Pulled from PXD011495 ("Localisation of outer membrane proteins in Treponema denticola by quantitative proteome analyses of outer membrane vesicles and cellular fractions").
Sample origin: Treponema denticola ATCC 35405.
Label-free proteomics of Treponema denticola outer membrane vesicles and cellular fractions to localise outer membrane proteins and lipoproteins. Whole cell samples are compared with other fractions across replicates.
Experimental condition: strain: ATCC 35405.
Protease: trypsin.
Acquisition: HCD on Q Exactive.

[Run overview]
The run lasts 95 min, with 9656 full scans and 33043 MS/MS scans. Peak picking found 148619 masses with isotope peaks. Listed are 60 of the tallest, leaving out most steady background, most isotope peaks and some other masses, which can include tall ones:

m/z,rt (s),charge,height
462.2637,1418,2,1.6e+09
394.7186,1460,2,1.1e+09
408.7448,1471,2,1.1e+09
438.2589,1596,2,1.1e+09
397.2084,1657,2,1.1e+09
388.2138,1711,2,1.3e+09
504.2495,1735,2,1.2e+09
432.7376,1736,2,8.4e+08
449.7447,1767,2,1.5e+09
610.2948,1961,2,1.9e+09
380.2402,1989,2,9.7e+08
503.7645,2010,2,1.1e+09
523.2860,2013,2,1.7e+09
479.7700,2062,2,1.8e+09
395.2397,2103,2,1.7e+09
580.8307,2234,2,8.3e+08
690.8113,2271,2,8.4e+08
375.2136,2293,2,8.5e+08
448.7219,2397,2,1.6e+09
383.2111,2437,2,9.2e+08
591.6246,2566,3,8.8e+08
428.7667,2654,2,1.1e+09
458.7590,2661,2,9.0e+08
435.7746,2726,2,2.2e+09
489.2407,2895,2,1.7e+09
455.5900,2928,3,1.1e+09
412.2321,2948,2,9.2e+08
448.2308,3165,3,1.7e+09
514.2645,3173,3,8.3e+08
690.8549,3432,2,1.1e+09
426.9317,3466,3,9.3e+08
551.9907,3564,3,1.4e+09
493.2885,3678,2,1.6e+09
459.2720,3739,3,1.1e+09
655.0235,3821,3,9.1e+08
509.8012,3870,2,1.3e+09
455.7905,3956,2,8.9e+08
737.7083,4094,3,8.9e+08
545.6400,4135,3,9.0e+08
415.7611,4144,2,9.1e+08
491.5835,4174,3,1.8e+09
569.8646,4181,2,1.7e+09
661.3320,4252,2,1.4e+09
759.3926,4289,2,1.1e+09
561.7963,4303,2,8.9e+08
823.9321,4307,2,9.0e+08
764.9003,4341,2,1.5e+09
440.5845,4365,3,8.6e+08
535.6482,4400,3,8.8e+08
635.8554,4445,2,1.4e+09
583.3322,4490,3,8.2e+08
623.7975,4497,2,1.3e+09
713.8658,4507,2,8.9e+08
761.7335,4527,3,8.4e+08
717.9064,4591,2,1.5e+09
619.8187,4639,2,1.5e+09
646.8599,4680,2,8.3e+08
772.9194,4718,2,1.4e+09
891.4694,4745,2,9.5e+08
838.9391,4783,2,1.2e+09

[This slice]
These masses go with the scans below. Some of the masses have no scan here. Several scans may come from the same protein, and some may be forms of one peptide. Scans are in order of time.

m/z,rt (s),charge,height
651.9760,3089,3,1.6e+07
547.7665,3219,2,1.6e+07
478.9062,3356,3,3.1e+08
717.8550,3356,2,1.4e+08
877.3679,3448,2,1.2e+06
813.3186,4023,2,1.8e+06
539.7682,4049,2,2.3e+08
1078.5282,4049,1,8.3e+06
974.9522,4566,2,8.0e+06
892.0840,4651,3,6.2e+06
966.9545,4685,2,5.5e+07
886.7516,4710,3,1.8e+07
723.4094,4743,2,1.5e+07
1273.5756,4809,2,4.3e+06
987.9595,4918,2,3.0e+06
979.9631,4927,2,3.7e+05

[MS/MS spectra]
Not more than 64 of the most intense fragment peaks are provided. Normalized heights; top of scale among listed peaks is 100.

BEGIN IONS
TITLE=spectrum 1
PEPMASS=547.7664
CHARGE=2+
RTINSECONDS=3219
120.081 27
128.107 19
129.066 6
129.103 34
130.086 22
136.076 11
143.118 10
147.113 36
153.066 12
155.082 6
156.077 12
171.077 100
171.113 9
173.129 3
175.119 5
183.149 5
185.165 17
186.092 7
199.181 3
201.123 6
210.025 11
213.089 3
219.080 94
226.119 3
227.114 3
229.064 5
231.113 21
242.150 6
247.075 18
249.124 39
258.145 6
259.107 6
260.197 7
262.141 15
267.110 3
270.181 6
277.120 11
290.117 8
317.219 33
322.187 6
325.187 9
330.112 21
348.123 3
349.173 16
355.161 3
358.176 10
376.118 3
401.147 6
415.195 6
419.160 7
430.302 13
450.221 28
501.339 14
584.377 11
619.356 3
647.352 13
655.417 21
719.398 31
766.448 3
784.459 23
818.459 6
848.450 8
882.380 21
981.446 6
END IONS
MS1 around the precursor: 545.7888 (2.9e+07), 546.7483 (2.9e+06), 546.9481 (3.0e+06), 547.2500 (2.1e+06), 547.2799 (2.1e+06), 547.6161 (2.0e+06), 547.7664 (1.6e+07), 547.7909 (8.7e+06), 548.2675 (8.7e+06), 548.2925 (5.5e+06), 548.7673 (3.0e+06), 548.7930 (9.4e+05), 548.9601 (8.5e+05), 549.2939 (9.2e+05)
Shortlist:
#1 DMEAM[Oxidation]AIGLK, high, 99%
From: Tyrosine phenol-lyase (tpl, Q73NN4)
Labelled peaks: 129.103 (y1-H2O), 130.086 (y1-NH3), 147.113 (y1), 219.080 (a2), 229.064 (b2-H2O), 242.150 (internal AIG), 247.075 (b2), 260.197 (y2), 290.117 (internal AM[Oxidation]A), 317.219 (y3), 348.123 (a3), 376.118 (b3), 419.160 (internal EAM[Oxidation]A), 430.302 (y4), 501.339 (y5), 584.377 (y6-CH4SO), 655.417 (y7-CH4SO), 784.459 (y8-CH4SO), 848.450 (y8)
Probably mixed in: EFVGIVTSDK (2+, m/z 547.79): 262.141 (y2), 277.120 (b2), 349.173 (y3), 450.221 (y4), 719.398 (y7), 818.459 (y8)

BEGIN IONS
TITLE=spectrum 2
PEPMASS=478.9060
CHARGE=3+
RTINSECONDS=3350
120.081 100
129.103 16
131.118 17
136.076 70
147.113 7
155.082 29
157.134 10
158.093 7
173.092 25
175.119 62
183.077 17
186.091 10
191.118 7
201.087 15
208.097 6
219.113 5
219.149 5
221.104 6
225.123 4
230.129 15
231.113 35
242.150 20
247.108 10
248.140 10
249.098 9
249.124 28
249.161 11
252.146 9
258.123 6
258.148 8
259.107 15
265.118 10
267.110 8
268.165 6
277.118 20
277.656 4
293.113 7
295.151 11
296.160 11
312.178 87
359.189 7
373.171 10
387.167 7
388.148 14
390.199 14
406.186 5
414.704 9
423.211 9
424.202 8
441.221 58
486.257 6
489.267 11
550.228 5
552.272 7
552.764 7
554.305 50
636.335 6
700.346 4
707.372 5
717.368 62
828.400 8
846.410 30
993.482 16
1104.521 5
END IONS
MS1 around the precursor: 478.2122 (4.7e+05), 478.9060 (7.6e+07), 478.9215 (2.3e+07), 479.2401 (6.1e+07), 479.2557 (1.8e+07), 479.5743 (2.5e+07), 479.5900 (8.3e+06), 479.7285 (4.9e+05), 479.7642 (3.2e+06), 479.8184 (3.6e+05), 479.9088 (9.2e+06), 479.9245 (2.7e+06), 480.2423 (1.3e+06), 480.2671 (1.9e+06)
Shortlist:
#1 EALQFEYIEHR, high, 99%
From: Tyrosine phenol-lyase (tpl, Q73NN4)
Labelled peaks: 120.081 (F immonium), 136.076 (Y immonium), 158.093 (y1-NH3), 173.092 (a2), 175.119 (y1), 183.077 (b2-H2O), 201.087 (b2), 242.150 (internal LQ), 249.098 (internal EH-H2O), 249.124 (internal FE-CO), 259.107 (internal FE-H2O), 265.118 (internal EY-CO), 267.110 (internal EH), 277.118 (internal FE), 277.656 (y4^2), 293.113 (internal EY), 295.151 (y2-NH3), 296.160 (b3-H2O), 312.178 (y2), 359.189 (y5^2), 414.704 (y6-H2O^2), 423.211 (y3-H2O), 441.221 (y3), 552.272 (y8-H2O^2), 552.764 (y8-NH3^2), 554.305 (y4), 700.346 (y5-NH3), 717.368 (y5), 828.400 (y6-H2O), 846.410 (y6), 993.482 (y7), 1104.521 (y8-NH3)
Probably mixed in: IKEDLEAFVNEK (3+, m/z 478.92): 147.113 (y1), 390.199 (y3), 486.257 (b4), 489.267 (y4), 636.335 (y5), 707.372 (y6)

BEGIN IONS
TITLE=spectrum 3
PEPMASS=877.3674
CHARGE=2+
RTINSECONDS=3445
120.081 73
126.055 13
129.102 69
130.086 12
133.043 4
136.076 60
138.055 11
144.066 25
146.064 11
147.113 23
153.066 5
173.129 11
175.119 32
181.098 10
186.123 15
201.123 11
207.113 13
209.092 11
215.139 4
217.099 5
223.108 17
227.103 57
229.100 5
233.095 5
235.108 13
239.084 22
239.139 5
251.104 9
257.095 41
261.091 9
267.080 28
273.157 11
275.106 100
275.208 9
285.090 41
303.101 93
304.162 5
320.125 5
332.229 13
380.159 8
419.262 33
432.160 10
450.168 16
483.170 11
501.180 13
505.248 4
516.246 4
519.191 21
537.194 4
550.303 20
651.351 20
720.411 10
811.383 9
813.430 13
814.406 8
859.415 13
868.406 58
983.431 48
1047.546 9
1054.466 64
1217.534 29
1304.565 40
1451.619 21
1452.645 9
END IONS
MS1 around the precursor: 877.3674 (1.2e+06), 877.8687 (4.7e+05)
Shortlist:
#1 [Delta:H(2)C(2)]-EM[Oxidation]FSYADGC[Carbamidomethyl]TMSGKK, fairly high, 85%
From: Tyrosine phenol-lyase (tpl, Q73NN4)
Labelled peaks: 120.081 (F immonium), 129.102 (y1-H2O), 130.086 (y1-NH3), 133.043 (C(cam) immonium), 136.076 (Y immonium), 147.113 (y1), 186.123 (internal GK), 207.113 (internal FS-CO), 217.099 (internal FS-H2O), 223.108 (internal SY-CO), 233.095 (internal TM), 235.108 (internal FS), 251.104 (internal SY), 273.157 (internal SGK), 275.106 (a2), 275.208 (y2), 285.090 (b2-H2O), 303.101 (b2), 320.125 (internal TMS), 332.229 (y3), 419.262 (y4), 432.160 (b3-H2O), 450.168 (b3), 519.191 (b4-H2O), 550.303 (y5), 651.351 (y6), 811.383 (y7), 868.406 (y8), 983.431 (y9), 1054.466 (y10), 1217.534 (y11), 1304.565 (y12), 1451.619 (y13)

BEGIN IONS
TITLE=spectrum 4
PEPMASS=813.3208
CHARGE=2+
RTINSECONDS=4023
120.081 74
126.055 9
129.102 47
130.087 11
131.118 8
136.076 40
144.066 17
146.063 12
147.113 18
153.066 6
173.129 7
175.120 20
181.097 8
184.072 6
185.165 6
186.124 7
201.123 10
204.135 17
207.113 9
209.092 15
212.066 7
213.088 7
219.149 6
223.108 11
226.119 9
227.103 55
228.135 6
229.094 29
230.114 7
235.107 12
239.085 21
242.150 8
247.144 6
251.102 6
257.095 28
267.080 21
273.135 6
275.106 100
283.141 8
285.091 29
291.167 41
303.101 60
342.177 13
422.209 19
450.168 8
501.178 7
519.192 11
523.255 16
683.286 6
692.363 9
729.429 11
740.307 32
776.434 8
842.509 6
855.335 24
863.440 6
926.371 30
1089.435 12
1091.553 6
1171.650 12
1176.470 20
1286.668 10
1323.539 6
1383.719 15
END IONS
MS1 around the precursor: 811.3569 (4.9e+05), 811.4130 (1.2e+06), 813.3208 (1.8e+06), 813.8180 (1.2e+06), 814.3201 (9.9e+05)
Relative to scan 3, the neutral mass is about 128.09 Da lighter. Recurring here: scan 3's b2, b3 and y1. Shifted by that mass: scan 3's y3 to 204.135 (y2 here), y4 to 291.167 (y3 here), y5 to 422.209 (y4 here), y6 to 523.255 (y5 here), y7 to 683.286 (y6 here).
Shortlist:
#1 [Delta:H(2)C(2)]-EM[Oxidation]FSYADGC[Carbamidomethyl]TMSGK, fairly high, 90%
From: Tyrosine phenol-lyase (tpl, Q73NN4)
Labelled peaks: 120.081 (F immonium), 129.102 (y1-H2O), 130.087 (y1-NH3), 136.076 (Y immonium), 147.113 (y1), 186.124 (y2-H2O), 204.135 (y2), 207.113 (internal FS-CO), 223.108 (internal SY-CO), 235.107 (internal FS), 251.102 (internal SY), 275.106 (a2), 285.091 (b2-H2O), 291.167 (y3), 303.101 (b2), 422.209 (y4), 450.168 (b3), 519.192 (b4-H2O), 523.255 (y5), 683.286 (y6), 740.307 (y7), 855.335 (y8), 926.371 (y9), 1089.435 (y10), 1176.470 (y11), 1323.539 (y12)

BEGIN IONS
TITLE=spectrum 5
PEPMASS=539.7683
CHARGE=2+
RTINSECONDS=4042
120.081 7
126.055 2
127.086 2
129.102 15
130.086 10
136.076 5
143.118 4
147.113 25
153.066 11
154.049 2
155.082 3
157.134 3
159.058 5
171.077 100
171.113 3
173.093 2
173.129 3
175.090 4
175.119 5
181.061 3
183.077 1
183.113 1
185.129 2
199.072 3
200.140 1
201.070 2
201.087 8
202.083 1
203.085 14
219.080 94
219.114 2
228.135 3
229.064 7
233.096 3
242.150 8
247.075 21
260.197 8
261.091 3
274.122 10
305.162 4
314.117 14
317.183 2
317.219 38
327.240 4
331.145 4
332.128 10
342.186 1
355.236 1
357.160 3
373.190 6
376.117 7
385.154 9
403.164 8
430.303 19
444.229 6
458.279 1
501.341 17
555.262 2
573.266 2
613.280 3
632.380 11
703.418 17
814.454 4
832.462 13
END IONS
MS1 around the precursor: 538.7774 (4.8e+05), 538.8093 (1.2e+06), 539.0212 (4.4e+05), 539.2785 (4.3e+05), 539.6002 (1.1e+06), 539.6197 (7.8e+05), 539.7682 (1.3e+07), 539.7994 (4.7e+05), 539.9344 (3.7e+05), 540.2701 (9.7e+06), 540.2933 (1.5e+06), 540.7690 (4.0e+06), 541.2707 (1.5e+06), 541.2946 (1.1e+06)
Against scan 1, this peptide measures about 16.00 Da lighter. Shared peaks include scan 1's b2, b3, y1, y2, y3, y4 and y5. Shifted by that mass: scan 1's y8 to 832.462.
Shortlist:
#1 DMEAMAIGLK, high, 99%
From: Tyrosine phenol-lyase (tpl, Q73NN4)
Labelled peaks: 129.102 (y1-H2O), 130.086 (y1-NH3), 143.118 (internal IG-CO), 147.113 (y1), 157.134 (internal AI-CO), 171.113 (internal IG), 173.093 (internal EA-CO), 175.090 (internal AM-CO), 183.077 (internal EA-H2O), 185.129 (internal AI), 201.087 (internal EA), 203.085 (internal AM), 219.080 (a2), 229.064 (b2-H2O), 233.096 (internal ME-CO), 242.150 (internal AIG), 247.075 (b2), 260.197 (y2), 261.091 (internal ME), 274.122 (internal AMA), 314.117 (internal MEA-H2O), 317.219 (y3), 332.128 (internal MEA), 355.236 (internal AIGL), 373.190 (internal MAIG), 376.117 (b3), 403.164 (internal EAMA), 430.303 (y4), 501.341 (y5), 632.380 (y6), 703.418 (y7), 814.454 (y8-H2O), 832.462 (y8)

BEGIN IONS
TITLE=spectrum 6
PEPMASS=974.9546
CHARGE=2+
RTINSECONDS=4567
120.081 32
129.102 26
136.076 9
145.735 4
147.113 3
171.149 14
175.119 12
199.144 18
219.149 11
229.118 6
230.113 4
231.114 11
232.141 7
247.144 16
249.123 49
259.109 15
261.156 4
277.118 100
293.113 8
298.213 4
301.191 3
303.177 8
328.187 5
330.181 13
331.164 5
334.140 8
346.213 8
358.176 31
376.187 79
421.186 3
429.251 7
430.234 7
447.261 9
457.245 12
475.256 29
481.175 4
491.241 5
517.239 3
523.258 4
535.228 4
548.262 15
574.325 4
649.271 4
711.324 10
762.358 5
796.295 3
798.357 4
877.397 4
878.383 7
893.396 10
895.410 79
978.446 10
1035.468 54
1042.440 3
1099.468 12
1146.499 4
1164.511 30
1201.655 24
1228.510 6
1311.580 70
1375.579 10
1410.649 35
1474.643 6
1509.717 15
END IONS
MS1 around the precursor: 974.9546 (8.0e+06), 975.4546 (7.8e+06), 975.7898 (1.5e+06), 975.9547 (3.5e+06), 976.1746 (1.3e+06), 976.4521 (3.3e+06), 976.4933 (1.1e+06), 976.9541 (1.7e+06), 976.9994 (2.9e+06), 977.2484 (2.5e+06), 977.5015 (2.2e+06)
Shortlist:
#1 EFVVVFEGM[Oxidation]PSYGGMAGR, high, 99%
From: Tyrosine phenol-lyase (tpl, Q73NN4)
Labelled peaks: 120.081 (F immonium), 136.076 (Y immonium), 171.149 (internal VV-CO), 175.119 (y1), 199.144 (internal VV), 219.149 (internal FV-CO), 232.141 (y2), 247.144 (internal FV), 249.123 (a2), 259.109 (b2-H2O), 277.118 (b2), 298.213 (internal VVV), 303.177 (y3), 334.140 (internal FEG), 346.213 (internal FVV), 358.176 (b3-H2O), 376.187 (b3), 447.261 (a4), 457.245 (b4-H2O), 475.256 (b4), 481.175 (internal FEGM[Oxidation]), 491.241 (y5), 548.262 (y6), 574.325 (b5), 711.324 (y7), 798.357 (y8), 877.397 (y9-H2O), 878.383 (y9-NH3), 895.410 (y9), 978.446 (y10-CH4SO), 1035.468 (y11-CH4SO), 1042.440 (y10), 1099.468 (y11), 1164.511 (y12-CH4SO), 1228.510 (y12), 1311.580 (y13-CH4SO), 1375.579 (y13), 1410.649 (y14-CH4SO), 1474.643 (y14), 1509.717 (y15-CH4SO)

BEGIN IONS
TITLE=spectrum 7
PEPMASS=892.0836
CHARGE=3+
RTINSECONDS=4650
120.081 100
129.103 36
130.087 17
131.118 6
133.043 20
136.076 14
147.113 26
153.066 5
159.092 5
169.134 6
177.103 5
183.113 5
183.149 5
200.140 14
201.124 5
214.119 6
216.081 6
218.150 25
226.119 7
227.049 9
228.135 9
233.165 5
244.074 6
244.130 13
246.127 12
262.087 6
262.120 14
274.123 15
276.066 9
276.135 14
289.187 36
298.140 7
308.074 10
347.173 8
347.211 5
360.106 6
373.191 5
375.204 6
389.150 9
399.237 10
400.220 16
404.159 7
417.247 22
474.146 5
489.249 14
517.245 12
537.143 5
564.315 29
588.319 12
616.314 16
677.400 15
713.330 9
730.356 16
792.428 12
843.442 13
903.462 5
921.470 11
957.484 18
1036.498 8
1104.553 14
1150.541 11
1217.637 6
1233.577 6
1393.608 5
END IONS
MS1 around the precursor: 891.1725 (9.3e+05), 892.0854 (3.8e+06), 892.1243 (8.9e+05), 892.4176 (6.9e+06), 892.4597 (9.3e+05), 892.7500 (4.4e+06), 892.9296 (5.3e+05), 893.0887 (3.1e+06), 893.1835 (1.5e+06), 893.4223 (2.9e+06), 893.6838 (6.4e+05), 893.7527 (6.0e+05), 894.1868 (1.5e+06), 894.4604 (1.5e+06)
Shortlist:
#1 KDC[Carbamidomethyl]IVNIGGFLC[Carbamidomethyl]M[Oxidation]NDEDLFQAAK, high, 99%
From: Tyrosine phenol-lyase (tpl, Q73NN4)
Labelled peaks: 120.081 (F immonium), 129.103 (y1-H2O), 130.087 (y1-NH3), 133.043 (C(cam) immonium), 147.113 (y1), 200.140 (y2-H2O), 201.124 (y2-NH3), 214.119 (internal VN), 218.150 (y2), 226.119 (b2-H2O), 228.135 (internal NI), 244.130 (b2), 246.127 (internal C[Carbamidomethyl]I-CO), 262.087 (internal M[Oxidation]N), 262.120 (internal GGF), 274.123 (internal C[Carbamidomethyl]I), 276.066 (internal DC[Carbamidomethyl]), 276.135 (internal FQ), 289.187 (y3), 308.074 (internal C[Carbamidomethyl]M[Oxidation]), 347.173 (internal FQA), 360.106 (internal DED), 373.191 (internal C[Carbamidomethyl]IV), 375.204 (internal IGGF), 389.150 (internal DC[Carbamidomethyl]I), 399.237 (y4-H2O), 400.220 (y4-NH3), 404.159 (b3), 417.247 (y4), 474.146 (internal NDED), 489.249 (a4), 517.245 (b4), 537.143 (internal C[Carbamidomethyl]M[Oxidation]ND), 564.315 (y5), 588.319 (a5), 616.314 (b5), 677.400 (y6), 713.330 (b6-NH3), 730.356 (b6), 792.428 (y7), 843.442 (b7), 903.462 (y8-H2O), 921.470 (y8), 957.484 (b9), 1036.498 (y9), 1104.553 (b10), 1150.541 (y10), 1217.637 (b11), 1233.577 (y11-CH4SO), 1393.608 (y12-CH4SO)

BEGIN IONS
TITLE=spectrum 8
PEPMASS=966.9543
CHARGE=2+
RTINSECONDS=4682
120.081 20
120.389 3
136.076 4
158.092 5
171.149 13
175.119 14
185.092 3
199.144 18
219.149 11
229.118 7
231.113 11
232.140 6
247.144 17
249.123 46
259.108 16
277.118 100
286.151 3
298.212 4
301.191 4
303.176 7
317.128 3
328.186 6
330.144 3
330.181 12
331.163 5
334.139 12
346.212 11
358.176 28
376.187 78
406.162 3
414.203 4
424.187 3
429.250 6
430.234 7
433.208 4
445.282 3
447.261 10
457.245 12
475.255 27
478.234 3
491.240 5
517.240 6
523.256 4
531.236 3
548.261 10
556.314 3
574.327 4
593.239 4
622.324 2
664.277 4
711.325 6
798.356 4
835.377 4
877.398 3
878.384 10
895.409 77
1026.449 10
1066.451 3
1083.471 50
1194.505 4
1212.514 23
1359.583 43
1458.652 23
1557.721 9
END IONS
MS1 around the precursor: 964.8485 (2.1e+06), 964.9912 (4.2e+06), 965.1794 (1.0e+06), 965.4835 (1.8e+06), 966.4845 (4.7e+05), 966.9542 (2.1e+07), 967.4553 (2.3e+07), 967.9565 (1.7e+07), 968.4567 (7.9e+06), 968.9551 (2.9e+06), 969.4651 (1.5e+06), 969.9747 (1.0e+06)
Relative to scan 6, this peptide measures about 16.00 Da lighter. Recurring here: that scan's y1, y2, y3, y5, y6, y7, y8 and y9. Shifted by that mass: that scan's y10 to 1026.449, y11 to 1083.471, y12 to 1212.514, y13 to 1359.583, y14 to 1458.652.
Shortlist:
#1 EFVVVFEGMPSYGGMAGR, high, 99%
From: Tyrosine phenol-lyase (tpl, Q73NN4)
Labelled peaks: 120.081 (F immonium), 136.076 (Y immonium), 158.092 (y1-NH3), 171.149 (internal VV-CO), 175.119 (y1), 185.092 (internal PS), 199.144 (internal VV), 219.149 (internal FV-CO), 232.140 (y2), 247.144 (internal FV), 249.123 (a2), 259.108 (b2-H2O), 277.118 (b2), 286.151 (y3-NH3), 298.212 (internal VVV), 303.176 (y3), 317.128 (internal GGMA), 334.139 (internal FEG), 346.212 (internal FVV), 358.176 (b3-H2O), 376.187 (b3), 433.208 (internal VFEG), 445.282 (internal FVVV), 447.261 (a4), 457.245 (b4-H2O), 475.255 (b4), 491.240 (y5), 531.236 (y6-NH3), 548.261 (y6), 556.314 (b5-H2O), 574.327 (b5), 593.239 (internal PSYGGM), 711.325 (y7), 798.356 (y8), 877.398 (y9-H2O), 878.384 (y9-NH3), 895.409 (y9), 1026.449 (y10), 1066.451 (y11-NH3), 1083.471 (y11), 1194.505 (y12-H2O), 1212.514 (y12), 1359.583 (y13), 1458.652 (y14), 1557.721 (y15)

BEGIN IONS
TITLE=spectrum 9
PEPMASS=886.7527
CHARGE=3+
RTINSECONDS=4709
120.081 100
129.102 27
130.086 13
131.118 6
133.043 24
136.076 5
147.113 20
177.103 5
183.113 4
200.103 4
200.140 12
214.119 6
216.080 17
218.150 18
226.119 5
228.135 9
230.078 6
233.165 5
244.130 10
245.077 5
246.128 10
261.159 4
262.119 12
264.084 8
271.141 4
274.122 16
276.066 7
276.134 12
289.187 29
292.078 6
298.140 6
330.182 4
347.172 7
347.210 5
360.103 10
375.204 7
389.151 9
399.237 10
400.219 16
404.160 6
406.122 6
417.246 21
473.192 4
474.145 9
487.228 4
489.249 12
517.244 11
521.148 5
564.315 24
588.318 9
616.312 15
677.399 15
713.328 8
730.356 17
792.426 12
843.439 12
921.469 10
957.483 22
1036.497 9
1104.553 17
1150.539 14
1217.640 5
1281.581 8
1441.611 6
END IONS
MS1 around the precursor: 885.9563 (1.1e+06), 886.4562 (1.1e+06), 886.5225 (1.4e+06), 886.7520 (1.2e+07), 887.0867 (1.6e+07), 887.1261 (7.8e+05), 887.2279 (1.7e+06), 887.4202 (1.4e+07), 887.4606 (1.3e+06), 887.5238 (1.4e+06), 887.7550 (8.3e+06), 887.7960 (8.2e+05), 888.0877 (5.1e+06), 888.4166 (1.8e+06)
Against scan 7, this peptide measures about 15.99 Da lighter. Recurring here: that scan's y3, y4, y5, y6, y7, y8, y9 and y10.
Shortlist:
#1 KDC[Carbamidomethyl]IVNIGGFLC[Carbamidomethyl]MNDEDLFQAAK, high, 99%
From: Tyrosine phenol-lyase (tpl, Q73NN4)
Labelled peaks: 120.081 (F immonium), 129.102 (y1-H2O), 130.086 (y1-NH3), 133.043 (C(cam) immonium), 147.113 (y1), 200.103 (internal QA), 200.140 (y2-H2O), 214.119 (internal VN), 218.150 (y2), 226.119 (b2-H2O), 228.135 (internal NI), 230.078 (internal ND), 233.165 (internal FL-CO), 244.130 (b2), 245.077 (internal DE), 246.128 (internal C[Carbamidomethyl]I-CO), 261.159 (internal FL), 262.119 (internal GGF), 264.084 (internal C[Carbamidomethyl]M-CO), 271.141 (internal QAA), 274.122 (internal C[Carbamidomethyl]I), 276.066 (internal DC[Carbamidomethyl]), 276.134 (internal FQ), 289.187 (y3), 292.078 (internal C[Carbamidomethyl]M), 347.172 (internal FQA), 360.103 (internal DED), 375.204 (internal IGGF), 389.151 (internal DC[Carbamidomethyl]I), 399.237 (y4-H2O), 400.219 (y4-NH3), 404.160 (b3), 406.122 (internal C[Carbamidomethyl]MN), 417.246 (y4), 473.192 (internal DEDL), 474.145 (internal NDED), 489.249 (a4), 517.244 (b4), 521.148 (internal C[Carbamidomethyl]MND), 564.315 (y5), 588.318 (a5), 616.312 (b5), 677.399 (y6), 713.328 (b6-NH3), 730.356 (b6), 792.426 (y7), 843.439 (b7), 921.469 (y8), 957.483 (b9), 1036.497 (y9), 1104.553 (b10), 1150.539 (y10), 1217.640 (b11), 1281.581 (y11), 1441.611 (y12)

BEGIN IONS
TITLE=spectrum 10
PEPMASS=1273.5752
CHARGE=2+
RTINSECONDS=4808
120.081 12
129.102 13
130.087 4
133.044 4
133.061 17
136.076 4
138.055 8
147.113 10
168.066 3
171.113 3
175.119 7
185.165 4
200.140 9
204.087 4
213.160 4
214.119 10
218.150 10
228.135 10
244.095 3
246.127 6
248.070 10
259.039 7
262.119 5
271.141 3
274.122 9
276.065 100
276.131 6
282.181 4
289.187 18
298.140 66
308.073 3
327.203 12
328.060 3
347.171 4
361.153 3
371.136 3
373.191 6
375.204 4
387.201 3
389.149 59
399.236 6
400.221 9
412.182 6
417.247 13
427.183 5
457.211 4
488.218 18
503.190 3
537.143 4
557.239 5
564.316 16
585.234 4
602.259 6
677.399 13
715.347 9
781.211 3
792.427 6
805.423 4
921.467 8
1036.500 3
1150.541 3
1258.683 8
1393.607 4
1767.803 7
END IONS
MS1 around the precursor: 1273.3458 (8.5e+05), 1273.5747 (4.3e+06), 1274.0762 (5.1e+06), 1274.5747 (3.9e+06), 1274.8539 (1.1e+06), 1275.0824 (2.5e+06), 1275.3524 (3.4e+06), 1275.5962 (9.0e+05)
Relative to scan 7, the neutral mass is about 128.09 Da lighter. Recurring here: that scan's y3, y4, y5, y6, y7, y8, y9 and y10. Moved by the same mass: that scan's b3 to 276.065 (b2 here), b4 to 389.149 (b3 here), b5 to 488.218 (b4 here), b6 to 602.259 (b5 here), b7 to 715.347 (b6 here).
Shortlist:
#1 DC[Carbamidomethyl]IVNIGGFLC[Carbamidomethyl]M[Oxidation]NDEDLFQAAK, high, 99%
From: Tyrosine phenol-lyase (tpl, Q73NN4)
Labelled peaks: 120.081 (F immonium), 129.102 (y1-H2O), 130.087 (y1-NH3), 133.044 (C(cam) immonium), 147.113 (y1), 171.113 (internal IG), 185.165 (internal IV-CO), 200.140 (y2-H2O), 213.160 (internal IV), 214.119 (internal VN), 218.150 (y2), 228.135 (internal NI), 246.127 (internal C[Carbamidomethyl]I-CO), 248.070 (a2), 262.119 (internal GGF), 271.141 (internal QAA), 274.122 (internal C[Carbamidomethyl]I), 276.065 (b2), 289.187 (y3), 308.073 (internal C[Carbamidomethyl]M[Oxidation]), 327.203 (internal IVN), 347.171 (internal FQA), 361.153 (a3), 371.136 (b3-H2O), 373.191 (internal C[Carbamidomethyl]IV), 375.204 (internal IGGF), 389.149 (b3), 399.236 (y4-H2O), 400.221 (y4-NH3), 417.247 (y4), 488.218 (b4), 537.143 (internal C[Carbamidomethyl]M[Oxidation]ND), 564.316 (y5), 585.234 (b5-NH3), 602.259 (b5), 677.399 (y6), 715.347 (b6), 792.427 (y7), 921.467 (y8), 1036.500 (y9), 1150.541 (y10), 1393.607 (y12-CH4SO), 1767.803 (y16-CH4SO)

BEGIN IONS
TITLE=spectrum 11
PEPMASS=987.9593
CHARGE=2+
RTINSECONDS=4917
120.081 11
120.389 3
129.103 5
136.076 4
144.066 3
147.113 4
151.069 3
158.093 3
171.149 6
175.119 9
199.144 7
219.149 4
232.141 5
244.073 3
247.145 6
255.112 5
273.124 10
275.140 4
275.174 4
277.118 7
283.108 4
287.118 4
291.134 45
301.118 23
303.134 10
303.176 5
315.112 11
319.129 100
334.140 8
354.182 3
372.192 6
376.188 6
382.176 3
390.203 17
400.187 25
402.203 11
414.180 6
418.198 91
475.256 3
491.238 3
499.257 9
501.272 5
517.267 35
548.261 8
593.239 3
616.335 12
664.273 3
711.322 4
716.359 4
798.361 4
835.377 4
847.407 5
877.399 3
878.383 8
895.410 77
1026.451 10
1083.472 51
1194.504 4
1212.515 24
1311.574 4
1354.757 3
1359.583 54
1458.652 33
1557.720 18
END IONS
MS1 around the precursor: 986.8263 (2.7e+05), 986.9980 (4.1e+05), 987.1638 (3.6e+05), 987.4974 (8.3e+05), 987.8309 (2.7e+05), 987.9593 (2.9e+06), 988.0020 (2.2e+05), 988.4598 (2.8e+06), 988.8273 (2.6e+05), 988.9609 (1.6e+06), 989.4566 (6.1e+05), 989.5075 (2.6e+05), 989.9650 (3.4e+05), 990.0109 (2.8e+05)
Compared with scan 8, the neutral mass is about 42.01 Da heavier. Shared peaks include that scan's y8, y9, y10, y11, y12, y13, y14 and y15. Moved by the same mass: scan 8's b2 to 319.129, b3 to 418.198, b4 to 517.267, b5 to 616.335.
Shortlist:
#1 [Acetyl]-EFVVVFEGMPSYGGMAGR, fairly high, 85%
From: Tyrosine phenol-lyase (tpl, Q73NN4)
Labelled peaks: 120.081 (F immonium), 136.076 (Y immonium), 144.066 (a1), 158.093 (y1-NH3), 171.149 (internal VV-CO), 175.119 (y1), 199.144 (internal VV), 219.149 (internal FV-CO), 232.141 (y2), 247.145 (internal FV), 277.118 (internal FE), 291.134 (a2), 301.118 (b2-H2O), 303.176 (y3), 319.129 (b2), 334.140 (internal FEG), 376.188 (internal VFE), 390.203 (a3), 400.187 (b3-H2O), 418.198 (b3), 475.256 (internal VVFE), 491.238 (y5), 499.257 (b4-H2O), 517.267 (b4), 548.261 (y6), 593.239 (internal PSYGGM), 616.335 (b5), 711.322 (y7), 798.361 (y8), 877.399 (y9-H2O), 878.383 (y9-NH3), 895.410 (y9), 1026.451 (y10), 1083.472 (y11), 1194.504 (y12-H2O), 1212.515 (y12), 1359.583 (y13), 1458.652 (y14), 1557.720 (y15)

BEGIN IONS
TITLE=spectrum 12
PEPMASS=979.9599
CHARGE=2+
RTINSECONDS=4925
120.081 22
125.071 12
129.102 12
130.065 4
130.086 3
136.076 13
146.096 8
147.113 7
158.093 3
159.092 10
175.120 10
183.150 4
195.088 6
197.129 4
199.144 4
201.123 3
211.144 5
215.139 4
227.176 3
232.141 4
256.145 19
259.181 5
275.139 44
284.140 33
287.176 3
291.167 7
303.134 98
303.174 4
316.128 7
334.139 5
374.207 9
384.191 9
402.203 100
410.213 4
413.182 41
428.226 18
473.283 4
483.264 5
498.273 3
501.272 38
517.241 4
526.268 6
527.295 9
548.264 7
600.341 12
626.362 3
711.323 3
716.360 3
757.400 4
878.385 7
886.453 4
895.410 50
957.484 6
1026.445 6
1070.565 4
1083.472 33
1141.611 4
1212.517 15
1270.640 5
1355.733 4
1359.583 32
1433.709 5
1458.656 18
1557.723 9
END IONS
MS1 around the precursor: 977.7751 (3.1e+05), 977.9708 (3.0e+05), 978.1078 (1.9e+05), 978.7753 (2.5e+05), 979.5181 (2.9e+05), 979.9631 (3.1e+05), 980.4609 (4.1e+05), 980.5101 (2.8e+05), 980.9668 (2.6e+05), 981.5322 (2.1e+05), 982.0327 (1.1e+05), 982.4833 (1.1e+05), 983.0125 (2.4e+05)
Compared with scan 8, this peptide measures about 26.01 Da heavier. Shared peaks include scan 8's y7, y9, y10, y11, y12, y13, y14 and y15. Moved by the same mass: that scan's b2 to 303.134, b3 to 402.203, b4 to 501.272, b5 to 600.341.
Shortlist:
#1 [Delta:H(2)C(2)]-EFVVVFEGMPSYGGMAGR, fairly high, 90%
From: Tyrosine phenol-lyase (tpl, Q73NN4)
Labelled peaks: 120.081 (F immonium), 136.076 (Y immonium), 158.093 (y1-NH3), 175.120 (y1), 199.144 (internal VV), 232.141 (y2), 275.139 (a2), 303.134 (b2), 303.174 (y3), 316.128 (internal FEG-H2O), 334.139 (internal FEG), 374.207 (a3), 384.191 (b3-H2O), 402.203 (b3), 483.264 (b4-H2O), 501.272 (b4), 548.264 (y6), 600.341 (b5), 711.323 (y7), 878.385 (y9-NH3), 895.410 (y9), 1026.445 (y10), 1083.472 (y11), 1212.517 (y12), 1359.583 (y13), 1458.656 (y14), 1557.723 (y15)

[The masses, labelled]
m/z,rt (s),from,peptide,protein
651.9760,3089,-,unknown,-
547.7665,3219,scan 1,DMEAM[Oxidation]AIGLK,tpl
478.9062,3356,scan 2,EALQFEYIEHR,tpl
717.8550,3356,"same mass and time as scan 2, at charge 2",EALQFEYIEHR,tpl
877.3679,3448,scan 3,[Delta:H(2)C(2)]-EM[Oxidation]FSYADGC[Carbamidomethyl]TMSGKK,tpl
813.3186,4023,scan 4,[Delta:H(2)C(2)]-EM[Oxidation]FSYADGC[Carbamidomethyl]TMSGK,tpl
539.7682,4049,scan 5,DMEAMAIGLK,tpl
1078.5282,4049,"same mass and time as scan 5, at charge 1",DMEAMAIGLK,tpl
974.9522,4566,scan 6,EFVVVFEGM[Oxidation]PSYGGMAGR,tpl
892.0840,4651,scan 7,KDC[Carbamidomethyl]IVNIGGFLC[Carbamidomethyl]M[Oxidation]NDEDLFQAAK,tpl
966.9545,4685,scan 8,EFVVVFEGMPSYGGMAGR,tpl
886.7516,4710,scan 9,KDC[Carbamidomethyl]IVNIGGFLC[Carbamidomethyl]MNDEDLFQAAK,tpl
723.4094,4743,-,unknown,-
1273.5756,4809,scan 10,DC[Carbamidomethyl]IVNIGGFLC[Carbamidomethyl]M[Oxidation]NDEDLFQAAK,tpl
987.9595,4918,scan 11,[Acetyl]-EFVVVFEGMPSYGGMAGR,tpl
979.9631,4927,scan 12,[Delta:H(2)C(2)]-EFVVVFEGMPSYGGMAGR,tpl

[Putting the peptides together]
- Scans 1, 2, 3, 4, 5, 6, 7, 8, 9, 10, 11 and 12: 7 peptides of Tyrosine phenol-lyase (tpl, Q73NN4). These scans cover residues 246-321 of its 459 residues.